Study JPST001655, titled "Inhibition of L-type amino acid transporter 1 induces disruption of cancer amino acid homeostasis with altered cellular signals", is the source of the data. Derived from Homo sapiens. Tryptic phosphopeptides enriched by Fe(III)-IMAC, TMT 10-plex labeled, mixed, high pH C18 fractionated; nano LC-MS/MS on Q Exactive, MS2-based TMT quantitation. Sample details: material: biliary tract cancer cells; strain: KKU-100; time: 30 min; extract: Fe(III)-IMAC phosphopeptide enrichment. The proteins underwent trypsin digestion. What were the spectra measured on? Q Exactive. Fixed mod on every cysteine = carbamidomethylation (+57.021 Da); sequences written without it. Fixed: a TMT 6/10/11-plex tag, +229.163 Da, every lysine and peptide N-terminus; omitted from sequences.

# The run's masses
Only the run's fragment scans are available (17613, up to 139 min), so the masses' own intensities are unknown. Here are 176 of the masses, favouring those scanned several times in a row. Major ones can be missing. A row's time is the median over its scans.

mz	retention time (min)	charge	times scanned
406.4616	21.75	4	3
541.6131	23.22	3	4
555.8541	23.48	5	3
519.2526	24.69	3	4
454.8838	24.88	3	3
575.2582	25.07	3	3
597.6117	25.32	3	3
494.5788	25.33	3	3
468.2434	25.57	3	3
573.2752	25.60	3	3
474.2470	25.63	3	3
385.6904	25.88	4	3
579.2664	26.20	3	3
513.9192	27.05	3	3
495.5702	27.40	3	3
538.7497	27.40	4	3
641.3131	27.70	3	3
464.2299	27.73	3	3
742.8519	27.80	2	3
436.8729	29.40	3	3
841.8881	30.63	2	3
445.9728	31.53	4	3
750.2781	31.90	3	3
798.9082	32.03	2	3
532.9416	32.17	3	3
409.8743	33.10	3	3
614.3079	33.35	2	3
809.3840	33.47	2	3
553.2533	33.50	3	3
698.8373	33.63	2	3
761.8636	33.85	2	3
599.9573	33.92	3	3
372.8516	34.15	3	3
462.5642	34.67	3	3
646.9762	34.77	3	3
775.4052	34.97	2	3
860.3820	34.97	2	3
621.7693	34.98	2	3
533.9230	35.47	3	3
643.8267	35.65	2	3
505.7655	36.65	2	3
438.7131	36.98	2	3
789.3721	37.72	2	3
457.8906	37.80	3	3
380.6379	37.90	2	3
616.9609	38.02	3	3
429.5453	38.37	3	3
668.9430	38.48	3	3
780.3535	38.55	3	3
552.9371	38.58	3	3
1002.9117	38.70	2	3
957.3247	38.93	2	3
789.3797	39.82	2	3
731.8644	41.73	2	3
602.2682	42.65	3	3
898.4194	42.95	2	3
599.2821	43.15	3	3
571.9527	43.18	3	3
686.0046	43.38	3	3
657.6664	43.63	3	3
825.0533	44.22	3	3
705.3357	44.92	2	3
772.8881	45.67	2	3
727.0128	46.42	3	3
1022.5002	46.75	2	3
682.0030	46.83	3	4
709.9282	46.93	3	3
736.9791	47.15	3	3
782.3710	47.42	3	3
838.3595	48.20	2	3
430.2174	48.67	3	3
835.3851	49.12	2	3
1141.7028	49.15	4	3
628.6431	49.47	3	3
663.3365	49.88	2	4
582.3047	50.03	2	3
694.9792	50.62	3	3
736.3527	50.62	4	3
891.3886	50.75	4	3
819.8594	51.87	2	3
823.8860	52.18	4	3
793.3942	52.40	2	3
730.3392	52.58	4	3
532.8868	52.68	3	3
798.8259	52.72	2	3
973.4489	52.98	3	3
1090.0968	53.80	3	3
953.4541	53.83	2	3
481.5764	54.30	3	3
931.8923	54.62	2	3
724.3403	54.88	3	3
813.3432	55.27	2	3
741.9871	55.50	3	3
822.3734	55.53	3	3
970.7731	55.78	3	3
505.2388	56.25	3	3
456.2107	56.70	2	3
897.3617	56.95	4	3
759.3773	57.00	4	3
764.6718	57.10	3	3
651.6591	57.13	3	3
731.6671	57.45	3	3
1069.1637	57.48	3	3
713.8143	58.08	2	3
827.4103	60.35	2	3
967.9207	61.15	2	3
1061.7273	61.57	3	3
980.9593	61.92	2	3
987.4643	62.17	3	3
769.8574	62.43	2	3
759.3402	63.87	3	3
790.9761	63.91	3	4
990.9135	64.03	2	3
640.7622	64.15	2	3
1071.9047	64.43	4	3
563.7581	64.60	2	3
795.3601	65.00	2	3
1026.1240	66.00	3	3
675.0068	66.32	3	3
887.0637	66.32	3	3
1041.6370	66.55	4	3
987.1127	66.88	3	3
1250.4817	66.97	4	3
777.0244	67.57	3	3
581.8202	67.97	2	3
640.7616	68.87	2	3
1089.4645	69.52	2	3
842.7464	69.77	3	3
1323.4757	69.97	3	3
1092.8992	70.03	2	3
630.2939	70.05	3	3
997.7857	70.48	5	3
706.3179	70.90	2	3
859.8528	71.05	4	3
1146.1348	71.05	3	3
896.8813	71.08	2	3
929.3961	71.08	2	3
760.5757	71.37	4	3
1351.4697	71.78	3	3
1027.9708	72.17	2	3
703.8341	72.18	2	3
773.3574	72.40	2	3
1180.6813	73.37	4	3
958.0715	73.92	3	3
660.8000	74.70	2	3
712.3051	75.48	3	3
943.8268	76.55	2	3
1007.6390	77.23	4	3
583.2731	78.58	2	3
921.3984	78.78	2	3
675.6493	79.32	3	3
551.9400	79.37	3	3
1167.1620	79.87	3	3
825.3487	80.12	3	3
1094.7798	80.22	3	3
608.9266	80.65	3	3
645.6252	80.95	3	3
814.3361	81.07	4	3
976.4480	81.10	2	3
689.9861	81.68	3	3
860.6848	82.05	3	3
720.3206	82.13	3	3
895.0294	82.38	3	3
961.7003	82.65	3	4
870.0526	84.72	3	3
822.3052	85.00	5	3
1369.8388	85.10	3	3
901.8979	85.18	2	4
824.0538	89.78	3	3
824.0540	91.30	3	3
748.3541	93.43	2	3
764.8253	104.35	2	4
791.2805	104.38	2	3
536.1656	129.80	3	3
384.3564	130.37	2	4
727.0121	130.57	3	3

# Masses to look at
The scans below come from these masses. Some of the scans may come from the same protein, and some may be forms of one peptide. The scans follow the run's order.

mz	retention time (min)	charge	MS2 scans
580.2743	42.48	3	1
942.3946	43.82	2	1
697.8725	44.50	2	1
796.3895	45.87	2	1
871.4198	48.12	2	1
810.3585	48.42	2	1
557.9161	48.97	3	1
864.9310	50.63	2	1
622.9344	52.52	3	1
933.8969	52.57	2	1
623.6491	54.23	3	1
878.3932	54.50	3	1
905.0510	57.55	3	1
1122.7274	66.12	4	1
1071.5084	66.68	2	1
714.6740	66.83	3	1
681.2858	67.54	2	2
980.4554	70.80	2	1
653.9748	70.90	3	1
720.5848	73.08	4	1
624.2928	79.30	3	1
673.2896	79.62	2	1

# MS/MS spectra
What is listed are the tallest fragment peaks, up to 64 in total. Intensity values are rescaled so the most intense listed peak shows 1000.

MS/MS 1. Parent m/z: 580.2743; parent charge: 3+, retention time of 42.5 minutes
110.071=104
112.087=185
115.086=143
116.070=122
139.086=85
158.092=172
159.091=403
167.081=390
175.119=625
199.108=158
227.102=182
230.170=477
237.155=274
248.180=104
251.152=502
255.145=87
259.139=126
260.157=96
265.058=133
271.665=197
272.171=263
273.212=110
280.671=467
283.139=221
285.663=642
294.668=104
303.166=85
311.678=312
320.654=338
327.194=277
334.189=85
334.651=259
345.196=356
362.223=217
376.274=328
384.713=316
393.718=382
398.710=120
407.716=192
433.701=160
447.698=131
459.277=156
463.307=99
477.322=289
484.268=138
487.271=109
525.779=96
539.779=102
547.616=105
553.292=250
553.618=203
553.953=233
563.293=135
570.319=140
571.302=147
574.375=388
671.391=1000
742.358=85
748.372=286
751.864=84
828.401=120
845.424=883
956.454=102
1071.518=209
Sequence: DRS(+79.97)PEPGQTWTR - very strong
Matched peaks: Imm-R-NH3 112.087, y1-NH3 158.092, Imm-W 159.091, y1 175.119, tag ion 230.170, b2 2+ 251.152, y2-NH3 259.139, internal PGQ 283.139, b3-H3PO4 2+ 285.663, b4-H3PO4 2+ 334.189, b3 2+ 334.651, b1 345.196, b5-H3PO4 2+ 398.710, b5 2+ 447.698, b2-NH3 484.268, b8-H3PO4 2+ 539.779, precursor-H3PO4 3+ 547.616, y4 563.293, b3-H3PO4 570.319, y6 748.372, y7-NH3 828.401, y7 845.424, y8-H2O 956.454, y9 1071.518

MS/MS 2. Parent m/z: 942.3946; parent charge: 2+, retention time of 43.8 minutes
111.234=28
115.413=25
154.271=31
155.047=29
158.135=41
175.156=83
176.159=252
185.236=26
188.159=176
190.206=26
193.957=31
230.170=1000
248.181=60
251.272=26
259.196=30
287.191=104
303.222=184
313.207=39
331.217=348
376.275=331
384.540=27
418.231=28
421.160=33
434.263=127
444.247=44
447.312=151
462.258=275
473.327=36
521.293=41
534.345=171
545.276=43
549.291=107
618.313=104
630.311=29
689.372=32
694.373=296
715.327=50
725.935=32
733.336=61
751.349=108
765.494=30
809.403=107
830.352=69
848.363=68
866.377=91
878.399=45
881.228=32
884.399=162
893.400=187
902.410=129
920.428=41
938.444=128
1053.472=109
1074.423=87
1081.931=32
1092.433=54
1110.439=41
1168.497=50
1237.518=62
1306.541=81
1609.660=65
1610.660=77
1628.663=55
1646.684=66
Sequence: TMSS(+79.97)DDEDCSAK - very strong
Matched peaks: tag ion 230.170, a1 303.222, b1 331.217, y1 376.275, a2 434.263, b2-H2O 444.247, y2 447.312, b2 462.258, a3 521.293, y3 534.345, b3 549.291, b4-H3PO4 618.313, y4 694.373, b5-H3PO4 733.336, y5 809.403, b6-H3PO4 848.363, precursor-H3PO4 2+ 893.400, y6-H2O 920.428, y6 938.444, y7 1053.472, b8-H3PO4 1092.433, y8 1168.497, y9-H3PO4 1237.518

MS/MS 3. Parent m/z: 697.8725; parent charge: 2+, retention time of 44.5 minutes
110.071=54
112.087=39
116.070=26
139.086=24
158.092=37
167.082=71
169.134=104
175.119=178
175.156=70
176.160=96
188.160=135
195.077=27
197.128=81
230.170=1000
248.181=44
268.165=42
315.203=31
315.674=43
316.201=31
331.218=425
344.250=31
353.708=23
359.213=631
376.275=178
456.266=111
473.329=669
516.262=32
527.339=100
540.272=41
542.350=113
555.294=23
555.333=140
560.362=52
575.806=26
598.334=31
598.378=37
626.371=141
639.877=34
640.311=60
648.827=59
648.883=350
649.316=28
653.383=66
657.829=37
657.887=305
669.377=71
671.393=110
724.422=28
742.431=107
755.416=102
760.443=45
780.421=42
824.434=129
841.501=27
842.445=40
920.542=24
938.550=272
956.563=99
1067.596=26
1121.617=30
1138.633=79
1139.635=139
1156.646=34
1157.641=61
Sequence: EPVAES(+79.97)PK - very strong
Matched peaks: internal PV-CO 169.134, internal PV 197.128, tag ion 230.170, internal PVA 268.165, a1 331.218, b1 359.213, y1 376.275, b2 456.266, y2 473.329, a3 527.339, y3-H3PO4 542.350, b3 555.333, a4 598.378, b4 626.371, precursor-H3PO4 2+ 648.883, y4-H3PO4 671.393, y5-H3PO4 742.431, b5 755.416, b6-H3PO4 824.434, y6-H3PO4 841.501, y7-H3PO4 938.550

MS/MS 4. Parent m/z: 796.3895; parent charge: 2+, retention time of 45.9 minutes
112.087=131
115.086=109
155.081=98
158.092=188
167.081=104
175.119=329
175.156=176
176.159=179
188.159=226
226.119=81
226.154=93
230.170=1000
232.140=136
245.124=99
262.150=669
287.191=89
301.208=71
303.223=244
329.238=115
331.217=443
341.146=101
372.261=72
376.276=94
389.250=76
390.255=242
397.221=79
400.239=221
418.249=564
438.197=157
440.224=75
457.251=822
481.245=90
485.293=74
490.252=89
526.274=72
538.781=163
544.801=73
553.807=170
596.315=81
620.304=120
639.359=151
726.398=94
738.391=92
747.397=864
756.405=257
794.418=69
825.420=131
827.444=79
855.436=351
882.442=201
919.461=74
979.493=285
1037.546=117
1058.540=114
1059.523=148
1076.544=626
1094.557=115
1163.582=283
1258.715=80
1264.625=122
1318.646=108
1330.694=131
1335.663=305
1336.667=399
Sequence: TSPPGGELS(+79.97)PGAGR - very strong
Matched peaks: Imm-R-NH3 112.087, internal PG 155.081, y1-NH3 158.092, y1 175.119, internal PGA 226.119, tag ion 230.170, y2 232.140, a1 303.223, b1 331.217, internal PGGE 341.146, a2 390.255, b2-H2O 400.239, b2 418.249, internal PPGGE 438.197, y5-NH3 440.224, y5 457.251, y11-H3PO4 2+ 490.252, y6-H3PO4 526.274, y12-H3PO4 2+ 538.781, y7-H3PO4 639.359, b6 726.398, precursor-H3PO4 2+ 747.397, y9-H3PO4 825.420, a7 827.444, b7 855.436, y10-H3PO4 882.442, y11-H3PO4 979.493, b9-H3PO4 1037.546, y12-H3PO4 1076.544, y13-H3PO4 1163.582

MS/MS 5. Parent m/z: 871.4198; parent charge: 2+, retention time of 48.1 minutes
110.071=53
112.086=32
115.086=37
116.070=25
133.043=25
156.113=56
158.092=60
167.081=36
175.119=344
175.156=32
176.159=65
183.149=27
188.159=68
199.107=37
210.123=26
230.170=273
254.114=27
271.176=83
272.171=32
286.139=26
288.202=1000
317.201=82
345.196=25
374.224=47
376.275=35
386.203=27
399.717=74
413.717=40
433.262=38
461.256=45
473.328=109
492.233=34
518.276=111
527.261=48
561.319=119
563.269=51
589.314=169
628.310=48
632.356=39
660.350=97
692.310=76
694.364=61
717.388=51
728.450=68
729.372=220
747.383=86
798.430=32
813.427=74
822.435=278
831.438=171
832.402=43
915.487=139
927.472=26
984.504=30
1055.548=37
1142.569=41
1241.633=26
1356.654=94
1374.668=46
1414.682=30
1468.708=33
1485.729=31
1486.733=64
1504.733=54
Sequence: SGSGAAS(+79.97)PTGSAVDIR - strong
Matched peaks: Imm-R-NH3 112.086, y1-NH3 158.092, y1 175.119, internal PT 199.107, tag ion 230.170, y2-NH3 271.176, internal AVD 286.139, y2 288.202, b1 317.201, b2 374.224, y3-NH3 386.203, a3 433.262, b3 461.256, b4 518.276, a5 561.319, b5 589.314, a6 632.356, b6 660.350, y7 717.388, b7-H3PO4 729.372, precursor-H3PO4 2+ 822.435, y9 915.487, b9-H3PO4 927.472, y11-H3PO4 1055.548, b12-H3PO4 1142.569, b13-H3PO4 1241.633, b14-H3PO4 1356.654

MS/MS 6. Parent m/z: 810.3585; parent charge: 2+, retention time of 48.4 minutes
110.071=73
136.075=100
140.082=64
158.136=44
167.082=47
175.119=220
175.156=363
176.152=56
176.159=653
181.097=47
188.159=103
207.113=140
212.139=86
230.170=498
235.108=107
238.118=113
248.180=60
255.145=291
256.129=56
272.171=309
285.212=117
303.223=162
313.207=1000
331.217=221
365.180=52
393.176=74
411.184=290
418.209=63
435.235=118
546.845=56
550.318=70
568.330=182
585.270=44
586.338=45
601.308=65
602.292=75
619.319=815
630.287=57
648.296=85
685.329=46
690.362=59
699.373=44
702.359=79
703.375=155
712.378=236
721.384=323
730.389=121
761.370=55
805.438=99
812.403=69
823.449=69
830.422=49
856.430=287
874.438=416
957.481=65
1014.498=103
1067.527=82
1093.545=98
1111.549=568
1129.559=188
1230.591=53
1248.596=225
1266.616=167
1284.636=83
Sequence: T(+79.97)PGTPGT(+79.97)PSYPR - moderate; T(+79.97)PGT(+79.97)PGTPSYPR - very weak
Matched peaks (top candidate): Imm-Y 136.075, y1 175.119, tag ion 230.170, internal PGT-H2O 238.118, y2-NH3 255.145, internal PGT 256.129, y2 272.171, b1 411.184, y3-NH3 418.209, y3 435.235, b4-H3PO4 568.330, y5-H2O 601.308, y5-NH3 602.292, y5 619.319, b4-H2O 648.296, y6-H3PO4 702.359, precursor-H3PO4 2+ 761.370, y8-H3PO4 856.430, y9-H3PO4 957.481, y10-H3PO4 1014.498, y11-H3PO4 1111.549

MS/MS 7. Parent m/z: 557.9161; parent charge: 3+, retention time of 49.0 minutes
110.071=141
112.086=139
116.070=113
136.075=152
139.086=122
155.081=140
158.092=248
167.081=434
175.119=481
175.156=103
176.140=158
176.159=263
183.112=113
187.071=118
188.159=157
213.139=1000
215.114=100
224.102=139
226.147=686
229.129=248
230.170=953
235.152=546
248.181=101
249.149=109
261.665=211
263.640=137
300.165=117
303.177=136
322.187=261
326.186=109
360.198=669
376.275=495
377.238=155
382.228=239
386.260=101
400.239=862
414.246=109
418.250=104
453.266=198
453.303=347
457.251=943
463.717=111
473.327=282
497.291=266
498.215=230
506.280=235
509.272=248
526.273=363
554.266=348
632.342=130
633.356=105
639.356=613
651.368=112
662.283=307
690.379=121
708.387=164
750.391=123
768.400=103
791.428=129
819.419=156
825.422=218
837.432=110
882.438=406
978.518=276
Compared with scan 4, the neutral mass is about 79.96 Da heavier. Shared peaks include that scan's y1 and y5. Shifted by that mass: scan 4's b2 to 498.215.
Sequence: TS(+79.97)PPGGELS(+79.97)PGAGR - moderate; T(+79.97)SPPGGELS(+79.97)PGAGR - very weak
Matched peaks (top candidate): Imm-R-NH3 112.086, y1-NH3 158.092, y1 175.119, y2-NH3 215.114, y5 2+ 229.129, tag ion 230.170, y6-H3PO4 2+ 263.640, y3 303.177, y4 360.198, b2-H3PO4 400.239, y5 457.251, b3-H3PO4 497.291, b2 498.215, y6-H3PO4 526.273, y7-H3PO4 639.356, b5-H3PO4 651.368, b6-H3PO4 708.387, y8-H3PO4 768.400, y9-H3PO4 825.422, b7-H3PO4 837.432, y10-H3PO4 882.438

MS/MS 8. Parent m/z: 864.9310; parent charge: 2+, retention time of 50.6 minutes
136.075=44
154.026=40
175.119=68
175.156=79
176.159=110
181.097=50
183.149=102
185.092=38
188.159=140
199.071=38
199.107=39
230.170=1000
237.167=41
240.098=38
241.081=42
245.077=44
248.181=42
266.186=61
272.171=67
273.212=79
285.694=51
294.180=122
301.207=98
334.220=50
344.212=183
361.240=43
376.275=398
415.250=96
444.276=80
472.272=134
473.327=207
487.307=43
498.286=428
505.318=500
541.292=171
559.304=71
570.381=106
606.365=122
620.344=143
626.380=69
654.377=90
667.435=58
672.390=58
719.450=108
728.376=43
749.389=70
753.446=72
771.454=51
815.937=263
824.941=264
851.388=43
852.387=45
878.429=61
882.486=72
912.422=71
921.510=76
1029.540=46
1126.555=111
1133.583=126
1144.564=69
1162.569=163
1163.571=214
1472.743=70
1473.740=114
Sequence: ANT(+79.97)PDSDITEK - very strong
Matched peaks: tag ion 230.170, a1 273.212, b1 301.207, y1 376.275, b2 415.250, y2-H2O 487.307, b3-H3PO4 498.286, y2 505.318, y3 606.365, y4 719.450, precursor-H3PO4 2+ 815.937, b7-H3PO4 912.422, y6 921.510, b9-H3PO4 1126.555, y8 1133.583

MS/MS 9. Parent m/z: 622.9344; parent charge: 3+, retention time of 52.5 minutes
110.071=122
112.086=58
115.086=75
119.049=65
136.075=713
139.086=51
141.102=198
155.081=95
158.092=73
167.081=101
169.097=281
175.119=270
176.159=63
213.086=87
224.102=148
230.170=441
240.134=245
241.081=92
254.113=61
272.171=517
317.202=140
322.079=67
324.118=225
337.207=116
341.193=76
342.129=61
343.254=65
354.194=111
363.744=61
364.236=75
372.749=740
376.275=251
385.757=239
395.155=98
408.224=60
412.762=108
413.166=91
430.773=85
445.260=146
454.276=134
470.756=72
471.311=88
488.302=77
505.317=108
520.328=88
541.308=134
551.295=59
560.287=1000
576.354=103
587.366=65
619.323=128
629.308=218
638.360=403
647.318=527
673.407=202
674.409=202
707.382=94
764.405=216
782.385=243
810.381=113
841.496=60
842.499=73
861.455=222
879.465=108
Sequence: SQDSYPGS(+79.97)PSLS(+79.97)PR - strong; SQDSY(+79.97)PGSPSLS(+79.97)PR - very weak
Matched peaks (top candidate): Imm-R-NH3 112.086, Imm-Y 136.075, y1-NH3 158.092, y1 175.119, tag ion 230.170, y2 272.171, b1 317.202, internal PGS(+79.97) 322.079, y3-H3PO4 341.193, b2 445.260, y4-H3PO4 454.276, y5-H3PO4 541.308, b3 560.287, a4 619.323, b4-H2O 629.308, y6-H3PO4 638.360, b4 647.318, a5 782.385, b5 810.381

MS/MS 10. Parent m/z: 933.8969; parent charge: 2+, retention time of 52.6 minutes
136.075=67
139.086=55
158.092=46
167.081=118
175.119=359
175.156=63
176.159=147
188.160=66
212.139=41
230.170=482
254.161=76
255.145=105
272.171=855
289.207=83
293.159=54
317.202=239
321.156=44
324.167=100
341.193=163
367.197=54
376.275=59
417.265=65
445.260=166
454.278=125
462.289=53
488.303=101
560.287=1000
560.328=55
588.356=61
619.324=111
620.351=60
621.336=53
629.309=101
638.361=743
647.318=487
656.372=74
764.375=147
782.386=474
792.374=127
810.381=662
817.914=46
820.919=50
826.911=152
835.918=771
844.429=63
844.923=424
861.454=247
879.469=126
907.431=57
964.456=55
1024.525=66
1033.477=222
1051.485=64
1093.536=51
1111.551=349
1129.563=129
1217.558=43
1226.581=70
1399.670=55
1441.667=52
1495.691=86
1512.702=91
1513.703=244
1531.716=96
Same neutral mass as scan 9, in a different charge state and at about the same time. Shared peaks include that scan's b1, b2, b3, b4, b5, y1 and y2.
Sequence: SQDSYPGS(+79.97)PSLS(+79.97)PR - strong; SQDSYPGSPS(+79.97)LS(+79.97)PR - very weak
Matched peaks (top candidate): Imm-Y 136.075, y1-NH3 158.092, y1 175.119, tag ion 230.170, y2-H2O 254.161, y2-NH3 255.145, y2 272.171, a1 289.207, b1 317.202, y3-H3PO4 341.193, a2 417.265, b2 445.260, y4-H3PO4 454.278, b3 560.287, a4 619.324, b4-H2O 629.309, y6-H3PO4 638.361, b4 647.318, a5 782.386, b5-H2O 792.374, b5 810.381, b6 907.431, b7 964.456, b8-H3PO4 1033.477, b10-H3PO4 1217.558

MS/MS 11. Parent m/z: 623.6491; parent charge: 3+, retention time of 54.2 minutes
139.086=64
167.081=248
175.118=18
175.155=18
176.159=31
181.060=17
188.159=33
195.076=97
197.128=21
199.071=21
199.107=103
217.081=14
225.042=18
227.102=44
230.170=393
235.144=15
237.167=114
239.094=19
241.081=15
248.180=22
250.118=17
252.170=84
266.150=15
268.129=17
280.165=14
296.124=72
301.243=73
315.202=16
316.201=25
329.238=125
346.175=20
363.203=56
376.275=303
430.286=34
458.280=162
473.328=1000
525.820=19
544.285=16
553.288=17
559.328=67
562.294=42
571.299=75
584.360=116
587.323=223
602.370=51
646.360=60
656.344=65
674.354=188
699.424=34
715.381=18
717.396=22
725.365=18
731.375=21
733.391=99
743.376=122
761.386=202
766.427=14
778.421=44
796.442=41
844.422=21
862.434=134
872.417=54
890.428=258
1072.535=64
Sequence: VEESSEIS(+79.97)PEPK - very strong
Matched peaks: internal ES-H2O 199.071, internal PE-CO 199.107, internal ES 217.081, internal PE 227.102, tag ion 230.170, y2 2+ 237.167, a1 301.243, b1 329.238, y1 376.275, a2 430.286, b2 458.280, y2 473.328, a3 559.328, y3-H2O 584.360, b3 587.323, y3 602.370, a4 646.360, b4-H2O 656.344, b4 674.354, y4 699.424, a5 733.391, b5-H2O 743.376, b5 761.386, a6 862.434, b6-H2O 872.417, b6 890.428, b8-H3PO4 1072.535

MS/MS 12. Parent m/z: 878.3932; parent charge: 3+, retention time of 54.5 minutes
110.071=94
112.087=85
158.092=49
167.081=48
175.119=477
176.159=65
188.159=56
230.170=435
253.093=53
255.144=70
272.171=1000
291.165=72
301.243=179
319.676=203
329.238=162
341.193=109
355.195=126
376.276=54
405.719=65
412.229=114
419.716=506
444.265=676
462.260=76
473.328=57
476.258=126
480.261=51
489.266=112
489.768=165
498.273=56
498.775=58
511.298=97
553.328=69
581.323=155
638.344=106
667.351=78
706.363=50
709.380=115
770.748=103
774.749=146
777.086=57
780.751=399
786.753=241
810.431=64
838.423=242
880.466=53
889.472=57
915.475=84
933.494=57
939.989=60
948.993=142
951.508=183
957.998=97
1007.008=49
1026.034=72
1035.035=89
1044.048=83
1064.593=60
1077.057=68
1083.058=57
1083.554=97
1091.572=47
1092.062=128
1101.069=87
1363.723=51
Sequence: VDHGAEIIT(+79.97)QS(+79.97)PGRSSVAS(+79.97)PR - very weak; VDHGAEIITQSPGRS(+79.97)S(+79.97)VAS(+79.97)PR - very weak; VDHGAEIITQS(+79.97)PGRSS(+79.97)VAS(+79.97)PR - very weak; VDHGAEIITQS(+79.97)PGRS(+79.97)SVAS(+79.97)PR - very weak
Matched peaks (top candidate): Imm-H 110.071, Imm-R-NH3 112.087, y1-NH3 158.092, y1 175.119, tag ion 230.170, internal DH 253.093, y2-NH3 255.144, y2 272.171, b3 2+ 291.165, a1 301.243, b4 2+ 319.676, b1 329.238, y3-H3PO4 341.193, b5 2+ 355.195, y4-H3PO4 412.229, b6 2+ 419.716, b2 444.265, b7 2+ 476.258, y10-H3PO4 2+ 498.273, y10-H3PO4 2+ isotope 498.775, y5-H3PO4 511.298, a3 553.328, b3 581.323, b4 638.344, b5 709.380, a6 810.431, b6 838.423, b7-H2O 933.494, b7 951.508, b8 1064.593

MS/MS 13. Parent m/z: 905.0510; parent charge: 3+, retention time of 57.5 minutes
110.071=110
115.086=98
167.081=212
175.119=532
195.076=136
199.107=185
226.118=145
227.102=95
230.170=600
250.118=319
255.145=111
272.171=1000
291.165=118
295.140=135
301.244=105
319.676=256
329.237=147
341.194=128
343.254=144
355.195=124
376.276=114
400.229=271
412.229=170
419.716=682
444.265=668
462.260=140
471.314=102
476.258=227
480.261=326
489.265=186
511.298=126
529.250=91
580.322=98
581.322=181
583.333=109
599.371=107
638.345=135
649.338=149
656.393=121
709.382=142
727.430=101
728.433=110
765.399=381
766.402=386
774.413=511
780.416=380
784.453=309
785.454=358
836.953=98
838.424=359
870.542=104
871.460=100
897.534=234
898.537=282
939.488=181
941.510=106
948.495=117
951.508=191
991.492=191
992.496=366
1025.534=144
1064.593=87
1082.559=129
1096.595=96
Sequence: VDHGAEIITQS(+79.97)PGRS(+79.97)S(+79.97)VAS(+79.97)PR - weak; VDHGAEIIT(+79.97)QSPGRS(+79.97)S(+79.97)VAS(+79.97)PR - very weak; VDHGAEIIT(+79.97)QS(+79.97)PGRSS(+79.97)VAS(+79.97)PR - very weak; VDHGAEIIT(+79.97)QS(+79.97)PGRS(+79.97)SVAS(+79.97)PR - very weak
Matched peaks (top candidate): Imm-H 110.071, y1 175.119, tag ion 230.170, y2-NH3 255.145, y2 272.171, b3 2+ 291.165, a1 301.244, b4 2+ 319.676, b1 329.237, y3-H3PO4 341.194, b5 2+ 355.195, y4-H3PO4 412.229, b6 2+ 419.716, b2 444.265, b7 2+ 476.258, y5-H3PO4 511.298, b3 581.322, b4 638.345, b5 709.382, b14-H3PO4 2+ 836.953, b6 838.424, b7 951.508, b8 1064.593

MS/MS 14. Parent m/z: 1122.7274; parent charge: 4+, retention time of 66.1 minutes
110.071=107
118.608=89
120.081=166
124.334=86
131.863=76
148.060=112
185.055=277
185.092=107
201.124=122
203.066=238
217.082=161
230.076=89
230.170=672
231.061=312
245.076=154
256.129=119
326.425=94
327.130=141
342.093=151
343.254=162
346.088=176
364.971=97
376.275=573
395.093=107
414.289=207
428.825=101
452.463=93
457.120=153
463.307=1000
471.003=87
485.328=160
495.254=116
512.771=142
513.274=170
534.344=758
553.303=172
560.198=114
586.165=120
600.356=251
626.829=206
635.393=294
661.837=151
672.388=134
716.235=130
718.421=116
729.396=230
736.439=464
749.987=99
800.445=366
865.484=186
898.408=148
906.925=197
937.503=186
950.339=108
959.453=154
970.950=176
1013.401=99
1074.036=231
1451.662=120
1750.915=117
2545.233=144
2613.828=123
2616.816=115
Sequence: TINNQHSVESQDNDQPDYDS(+79.97)VAS(+79.97)DEDTDLETTASK via the M+1 peak - very weak; TINNQHSVES(+79.97)QDNDQPDYDS(+79.97)VASDEDTDLETTASK via the M+1 peak - very weak; TINNQHSVES(+79.97)QDNDQPDYDSVAS(+79.97)DEDTDLETTASK via the M+1 peak - very weak; TINNQHSVESQDNDQPDYDS(+79.97)VASDEDT(+79.97)DLETTASK via the M+1 peak - very weak
Matched peaks (top candidate): Imm-H 110.071, tag ion 230.170, y1 376.275, y2 463.307, b7 2+ 512.771, b7 2+ isotope 513.274, y3 534.344, b8-H2O 2+ 553.303, b9 2+ 626.829, y4 635.393, b4 672.388, y5 736.439, b5 800.445, y6 865.484, b6 937.503

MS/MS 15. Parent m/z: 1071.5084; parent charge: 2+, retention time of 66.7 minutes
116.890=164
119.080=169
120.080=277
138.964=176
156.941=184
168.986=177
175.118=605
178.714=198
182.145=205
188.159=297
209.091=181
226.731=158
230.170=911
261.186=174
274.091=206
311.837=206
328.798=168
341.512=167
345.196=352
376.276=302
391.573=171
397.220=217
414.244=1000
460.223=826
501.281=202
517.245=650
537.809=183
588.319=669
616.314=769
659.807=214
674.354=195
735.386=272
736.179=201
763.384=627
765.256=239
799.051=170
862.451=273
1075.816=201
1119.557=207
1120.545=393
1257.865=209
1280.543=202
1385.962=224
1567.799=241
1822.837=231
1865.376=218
Sequence: DDGVFVQEVT(+79.97)QNSPAAR - weak; DDGVFVQEVTQNS(+79.97)PAAR - weak
Matched peaks (top candidate): Imm-F 120.080, y1 175.118, tag ion 230.170, b1 345.196, y4-NH3 397.220, y4 414.244, b2 460.223, y5 501.281, b3 517.245, a4 588.319, b4 616.314, a5 735.386, b5 763.384, b6 862.451, b8 1119.557

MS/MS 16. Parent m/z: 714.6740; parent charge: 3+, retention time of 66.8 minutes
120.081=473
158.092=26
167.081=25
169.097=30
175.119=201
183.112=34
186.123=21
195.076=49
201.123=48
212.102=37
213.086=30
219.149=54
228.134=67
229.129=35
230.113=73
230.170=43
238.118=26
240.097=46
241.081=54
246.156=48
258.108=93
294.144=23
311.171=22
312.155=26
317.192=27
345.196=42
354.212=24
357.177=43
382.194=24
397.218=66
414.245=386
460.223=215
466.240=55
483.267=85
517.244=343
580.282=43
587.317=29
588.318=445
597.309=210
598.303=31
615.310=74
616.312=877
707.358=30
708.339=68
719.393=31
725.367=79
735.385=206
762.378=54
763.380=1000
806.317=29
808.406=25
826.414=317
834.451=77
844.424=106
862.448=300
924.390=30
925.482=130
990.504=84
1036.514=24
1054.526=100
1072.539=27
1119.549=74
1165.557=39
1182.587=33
Sequence: DDGVFVQEVTQNS(+79.97)PAAR - very strong
Matched peaks: Imm-F 120.081, y1-NH3 158.092, internal PA 169.097, y1 175.119, internal VT-H2O 183.112, internal VT 201.123, internal TQ-H2O 212.102, internal VQ 228.134, y2-NH3 229.129, internal TQ 230.113, tag ion 230.170, internal QE-H2O 240.097, y2 246.156, internal QE 258.108, y3 317.192, b1 345.196, internal VQE 357.177, y4-NH3 397.218, y4 414.245, b2 460.223, y5-H3PO4 483.267, b3 517.244, a4 588.318, y6-H3PO4 597.309, b4-H2O 598.303, b4 616.312, y7-H3PO4 725.367, a5 735.385, b5 763.380, y7-NH3 806.317, y8-H3PO4 826.414, a6 834.451, b6 862.448, y8 924.390, y9-H3PO4 925.482, b7 990.504, y10-H3PO4 1054.526, b8 1119.549, y11-H3PO4 1182.587

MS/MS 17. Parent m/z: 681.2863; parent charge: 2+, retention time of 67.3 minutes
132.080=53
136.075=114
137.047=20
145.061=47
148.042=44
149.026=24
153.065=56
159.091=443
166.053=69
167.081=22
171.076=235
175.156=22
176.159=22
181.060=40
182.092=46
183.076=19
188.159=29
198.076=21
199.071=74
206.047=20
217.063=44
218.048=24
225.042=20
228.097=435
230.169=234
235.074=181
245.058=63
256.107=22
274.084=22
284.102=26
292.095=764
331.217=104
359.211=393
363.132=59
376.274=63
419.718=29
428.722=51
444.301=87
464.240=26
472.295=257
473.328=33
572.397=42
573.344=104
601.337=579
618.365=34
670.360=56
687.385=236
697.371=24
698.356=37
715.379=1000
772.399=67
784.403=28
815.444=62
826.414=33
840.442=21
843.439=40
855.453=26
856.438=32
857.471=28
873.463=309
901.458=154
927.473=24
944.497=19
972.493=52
Sequence: ELENWAGS(+79.97)M(+15.99) - very strong
Matched peaks: y1-H2O 148.042, Imm-W 159.091, y1 166.053, tag ion 230.169, y2-H3PO4 235.074, y3-H3PO4 292.095, a1 331.217, b1 359.211, y4-H3PO4 363.132, a2 444.301, b2 472.295, a3 573.344, b3 601.337, a4 687.385, b4-H2O 697.371, b4-NH3 698.356, b4 715.379, a5 873.463, b5 901.458, a6 944.497, b6 972.493

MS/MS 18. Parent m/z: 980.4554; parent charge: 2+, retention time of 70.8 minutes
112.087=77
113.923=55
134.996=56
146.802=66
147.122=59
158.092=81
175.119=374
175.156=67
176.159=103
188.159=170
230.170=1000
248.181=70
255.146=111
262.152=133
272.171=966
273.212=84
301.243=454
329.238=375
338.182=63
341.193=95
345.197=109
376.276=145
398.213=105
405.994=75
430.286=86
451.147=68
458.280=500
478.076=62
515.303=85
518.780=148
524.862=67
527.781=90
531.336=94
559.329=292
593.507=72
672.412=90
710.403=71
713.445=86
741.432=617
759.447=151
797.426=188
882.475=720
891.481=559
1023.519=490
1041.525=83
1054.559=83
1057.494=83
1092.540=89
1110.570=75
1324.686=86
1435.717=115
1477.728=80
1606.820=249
Sequence: VETLS(+79.97)PESALQGS(+79.97)PR - very strong
Matched peaks: Imm-R-NH3 112.087, y1-NH3 158.092, y1 175.119, tag ion 230.170, y2-NH3 255.146, y2 272.171, a1 301.243, b1 329.238, y3-H3PO4 341.193, y4-H3PO4 398.213, a2 430.286, b2 458.280, a3 531.336, b3 559.329, b4 672.412, b5-H3PO4 741.432, y8-H3PO4 797.426, y10-H3PO4 1023.519, b8-H3PO4 1054.559

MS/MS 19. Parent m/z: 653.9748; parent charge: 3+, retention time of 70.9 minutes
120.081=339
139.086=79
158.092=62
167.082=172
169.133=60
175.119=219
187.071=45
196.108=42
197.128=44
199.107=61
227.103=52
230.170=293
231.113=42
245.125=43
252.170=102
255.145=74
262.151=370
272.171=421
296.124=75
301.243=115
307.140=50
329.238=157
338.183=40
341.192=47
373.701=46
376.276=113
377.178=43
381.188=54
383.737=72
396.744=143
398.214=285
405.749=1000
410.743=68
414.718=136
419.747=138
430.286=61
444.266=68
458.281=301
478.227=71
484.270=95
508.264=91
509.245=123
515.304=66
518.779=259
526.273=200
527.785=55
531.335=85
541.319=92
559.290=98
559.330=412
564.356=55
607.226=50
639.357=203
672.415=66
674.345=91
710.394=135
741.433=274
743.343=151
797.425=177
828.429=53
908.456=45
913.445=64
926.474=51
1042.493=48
The same neutral mass as scan 18, at another charge and at about the same time. The peaks in common include that scan's b1, b2, b3, b4, y1 and y2.
Sequence: VETLS(+79.97)PESALQGS(+79.97)PR - very strong
Matched peaks: y1-NH3 158.092, y1 175.119, internal PE-CO 199.107, internal PE 227.103, tag ion 230.170, y2-NH3 255.145, y2 272.171, a1 301.243, b1 329.238, y3-H3PO4 341.192, y4-H3PO4 398.214, a2 430.286, b2 458.281, y5-H3PO4 526.273, a3 531.335, b3-H2O 541.319, b3 559.330, y5-NH3 607.226, y6-H3PO4 639.357, b4 672.415, y7-H3PO4 710.394, b5-H3PO4 741.433, y8-H3PO4 797.425, y9-H3PO4 926.474

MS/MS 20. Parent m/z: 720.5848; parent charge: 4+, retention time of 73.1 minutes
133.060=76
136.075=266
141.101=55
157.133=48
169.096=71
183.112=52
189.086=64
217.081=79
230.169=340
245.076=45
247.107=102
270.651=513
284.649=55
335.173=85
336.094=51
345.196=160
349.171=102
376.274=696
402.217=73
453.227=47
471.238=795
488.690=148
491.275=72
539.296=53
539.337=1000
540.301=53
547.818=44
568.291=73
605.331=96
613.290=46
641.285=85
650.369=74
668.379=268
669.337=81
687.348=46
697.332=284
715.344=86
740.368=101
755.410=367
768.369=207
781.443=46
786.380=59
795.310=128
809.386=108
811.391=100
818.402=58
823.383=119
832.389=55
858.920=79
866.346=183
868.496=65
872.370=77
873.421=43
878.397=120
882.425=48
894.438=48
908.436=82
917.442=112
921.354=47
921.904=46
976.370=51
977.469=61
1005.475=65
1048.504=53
Sequence: DGS(+79.97)PEAPAS(+79.97)PEREEVALSEYK - very strong
Matched peaks: Imm-Y 136.075, internal AP-CO 141.101, internal AP 169.096, internal SE-CO 189.086, internal SE 217.081, tag ion 230.169, internal PAS(+79.97) 336.094, b1 345.196, y1 376.274, b2 402.217, b3-H3PO4 471.238, y2 539.337, b4-H3PO4 568.291, internal PEREE 641.285, y3-H2O 650.369, y3 668.379, b5-H3PO4 697.332, y4 755.410, b6-H3PO4 768.369, b5 795.310, b6 866.346, y5 868.496, b14-H3PO4 2+ 872.370, b14 2+ 921.354, b15-H3PO4 2+ 921.904

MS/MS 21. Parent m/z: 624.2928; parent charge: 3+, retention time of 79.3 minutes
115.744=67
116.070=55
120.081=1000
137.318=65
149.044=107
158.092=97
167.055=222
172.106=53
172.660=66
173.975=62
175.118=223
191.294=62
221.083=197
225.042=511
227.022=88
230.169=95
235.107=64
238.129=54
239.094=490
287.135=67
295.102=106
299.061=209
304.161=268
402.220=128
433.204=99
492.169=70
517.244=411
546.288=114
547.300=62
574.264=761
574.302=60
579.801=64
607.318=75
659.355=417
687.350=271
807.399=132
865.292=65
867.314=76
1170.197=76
Sequence: GDDGIFDDNFIEER - very strong
Matched peaks: Imm-F 120.081, y1-NH3 158.092, y1 175.118, tag ion 230.169, y2-NH3 287.135, y2 304.161, b2 402.220, y3 433.204, internal FDDN 492.169, b3 517.244, y4 546.288, b4 574.264, a5 659.355, b5 687.350, y6 807.399

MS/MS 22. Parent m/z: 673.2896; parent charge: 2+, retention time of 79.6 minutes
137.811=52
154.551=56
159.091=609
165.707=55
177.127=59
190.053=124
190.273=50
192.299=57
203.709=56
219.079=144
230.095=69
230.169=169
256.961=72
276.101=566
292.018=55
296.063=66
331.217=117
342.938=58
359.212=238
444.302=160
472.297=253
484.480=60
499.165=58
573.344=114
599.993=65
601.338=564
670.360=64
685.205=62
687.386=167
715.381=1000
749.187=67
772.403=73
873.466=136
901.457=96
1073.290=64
Against scan 17, this peptide measures about 15.99 Da lighter. Shared peaks include scan 17's b1, b2, b3, b4 and b5.
Sequence: ELENWAGS(+79.97)M - very strong
Matched peaks: Imm-W 159.091, y2-H3PO4 219.079, tag ion 230.169, y3-H3PO4 276.101, internal AGS(+79.97) 296.063, a1 331.217, b1 359.212, a2 444.302, b2 472.297, a3 573.344, b3 601.338, a4 687.386, b4 715.381, a5 873.466, b5 901.457

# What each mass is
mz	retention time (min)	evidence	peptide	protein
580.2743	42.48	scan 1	DRS(+79.97)PEPGQTWTR	AHNAK
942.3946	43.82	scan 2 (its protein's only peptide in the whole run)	TMSS(+79.97)DDEDCSAK	INTS10 (rests on one peptide)
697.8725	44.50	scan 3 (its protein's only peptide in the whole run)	EPVAES(+79.97)PK	LENG8 (rests on one peptide)
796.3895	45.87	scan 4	TSPPGGELS(+79.97)PGAGR	FOXC2
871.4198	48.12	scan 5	SGSGAAS(+79.97)PTGSAVDIR	AHNAK
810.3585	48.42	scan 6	T(+79.97)PGTPGT(+79.97)PSYPR (site uncertain)	MAP2
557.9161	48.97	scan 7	TS(+79.97)PPGGELS(+79.97)PGAGR (site uncertain)	FOXC2
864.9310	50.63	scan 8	ANT(+79.97)PDSDITEK	SMARCAD1
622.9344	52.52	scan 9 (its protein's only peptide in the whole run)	SQDSYPGS(+79.97)PSLS(+79.97)PR (site uncertain)	RANBP10 (rests on one peptide)
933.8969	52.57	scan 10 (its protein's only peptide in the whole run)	SQDSYPGS(+79.97)PSLS(+79.97)PR (site uncertain)	RANBP10 (rests on one peptide)
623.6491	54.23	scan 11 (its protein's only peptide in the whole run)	VEESSEIS(+79.97)PEPK	USP1 (rests on one peptide)
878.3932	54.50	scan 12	VDHGAEIIT(+79.97)QS(+79.97)PGRSSVAS(+79.97)PR (site uncertain)	MAP2
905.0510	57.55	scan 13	VDHGAEIITQS(+79.97)PGRS(+79.97)S(+79.97)VAS(+79.97)PR (site uncertain)	MAP2
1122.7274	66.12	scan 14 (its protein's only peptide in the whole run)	TINNQHSVESQDNDQPDYDS(+79.97)VAS(+79.97)DEDTDLETTASK via the M+1 peak (only a guess)	GIT2, if the peptide is right (rests on one peptide)
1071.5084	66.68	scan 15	DDGVFVQEVT(+79.97)QNSPAAR (site uncertain)	AHNAK
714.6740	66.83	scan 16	DDGVFVQEVTQNS(+79.97)PAAR	AHNAK
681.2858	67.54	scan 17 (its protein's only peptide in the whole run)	ELENWAGS(+79.97)M(+15.99)	CHMP4B (rests on one peptide)
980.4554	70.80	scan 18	VETLS(+79.97)PESALQGS(+79.97)PR	FOXC2
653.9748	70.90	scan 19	VETLS(+79.97)PESALQGS(+79.97)PR	FOXC2
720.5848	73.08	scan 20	DGS(+79.97)PEAPAS(+79.97)PEREEVALSEYK	MAP2
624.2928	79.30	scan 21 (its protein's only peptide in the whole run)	GDDGIFDDNFIEER	SNX3 (rests on one peptide)
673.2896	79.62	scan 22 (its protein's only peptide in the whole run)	ELENWAGS(+79.97)M	CHMP4B (rests on one peptide)

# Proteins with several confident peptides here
- Scans 1, 5, 15 and 16: 3 peptides of Neuroblast differentiation-associated protein AHNAK (AHNAK, Q09666). These scans cover residues 29-45, 91-102 and 210-225 of its 5890 residues.
- Scans 4, 7, 18 and 19: 2 peptides of Forkhead box protein C2 (FOXC2, Q99958). These scans cover residues 228-242 and 280-293 of its 501 residues.
- Scans 6, 12, 13 and 20: 3 peptides of Microtubule-associated protein 2 (MAP2, P11137). These scans cover residues 1345-1365, 1613-1624 and 1772-1792 of its 1827 residues.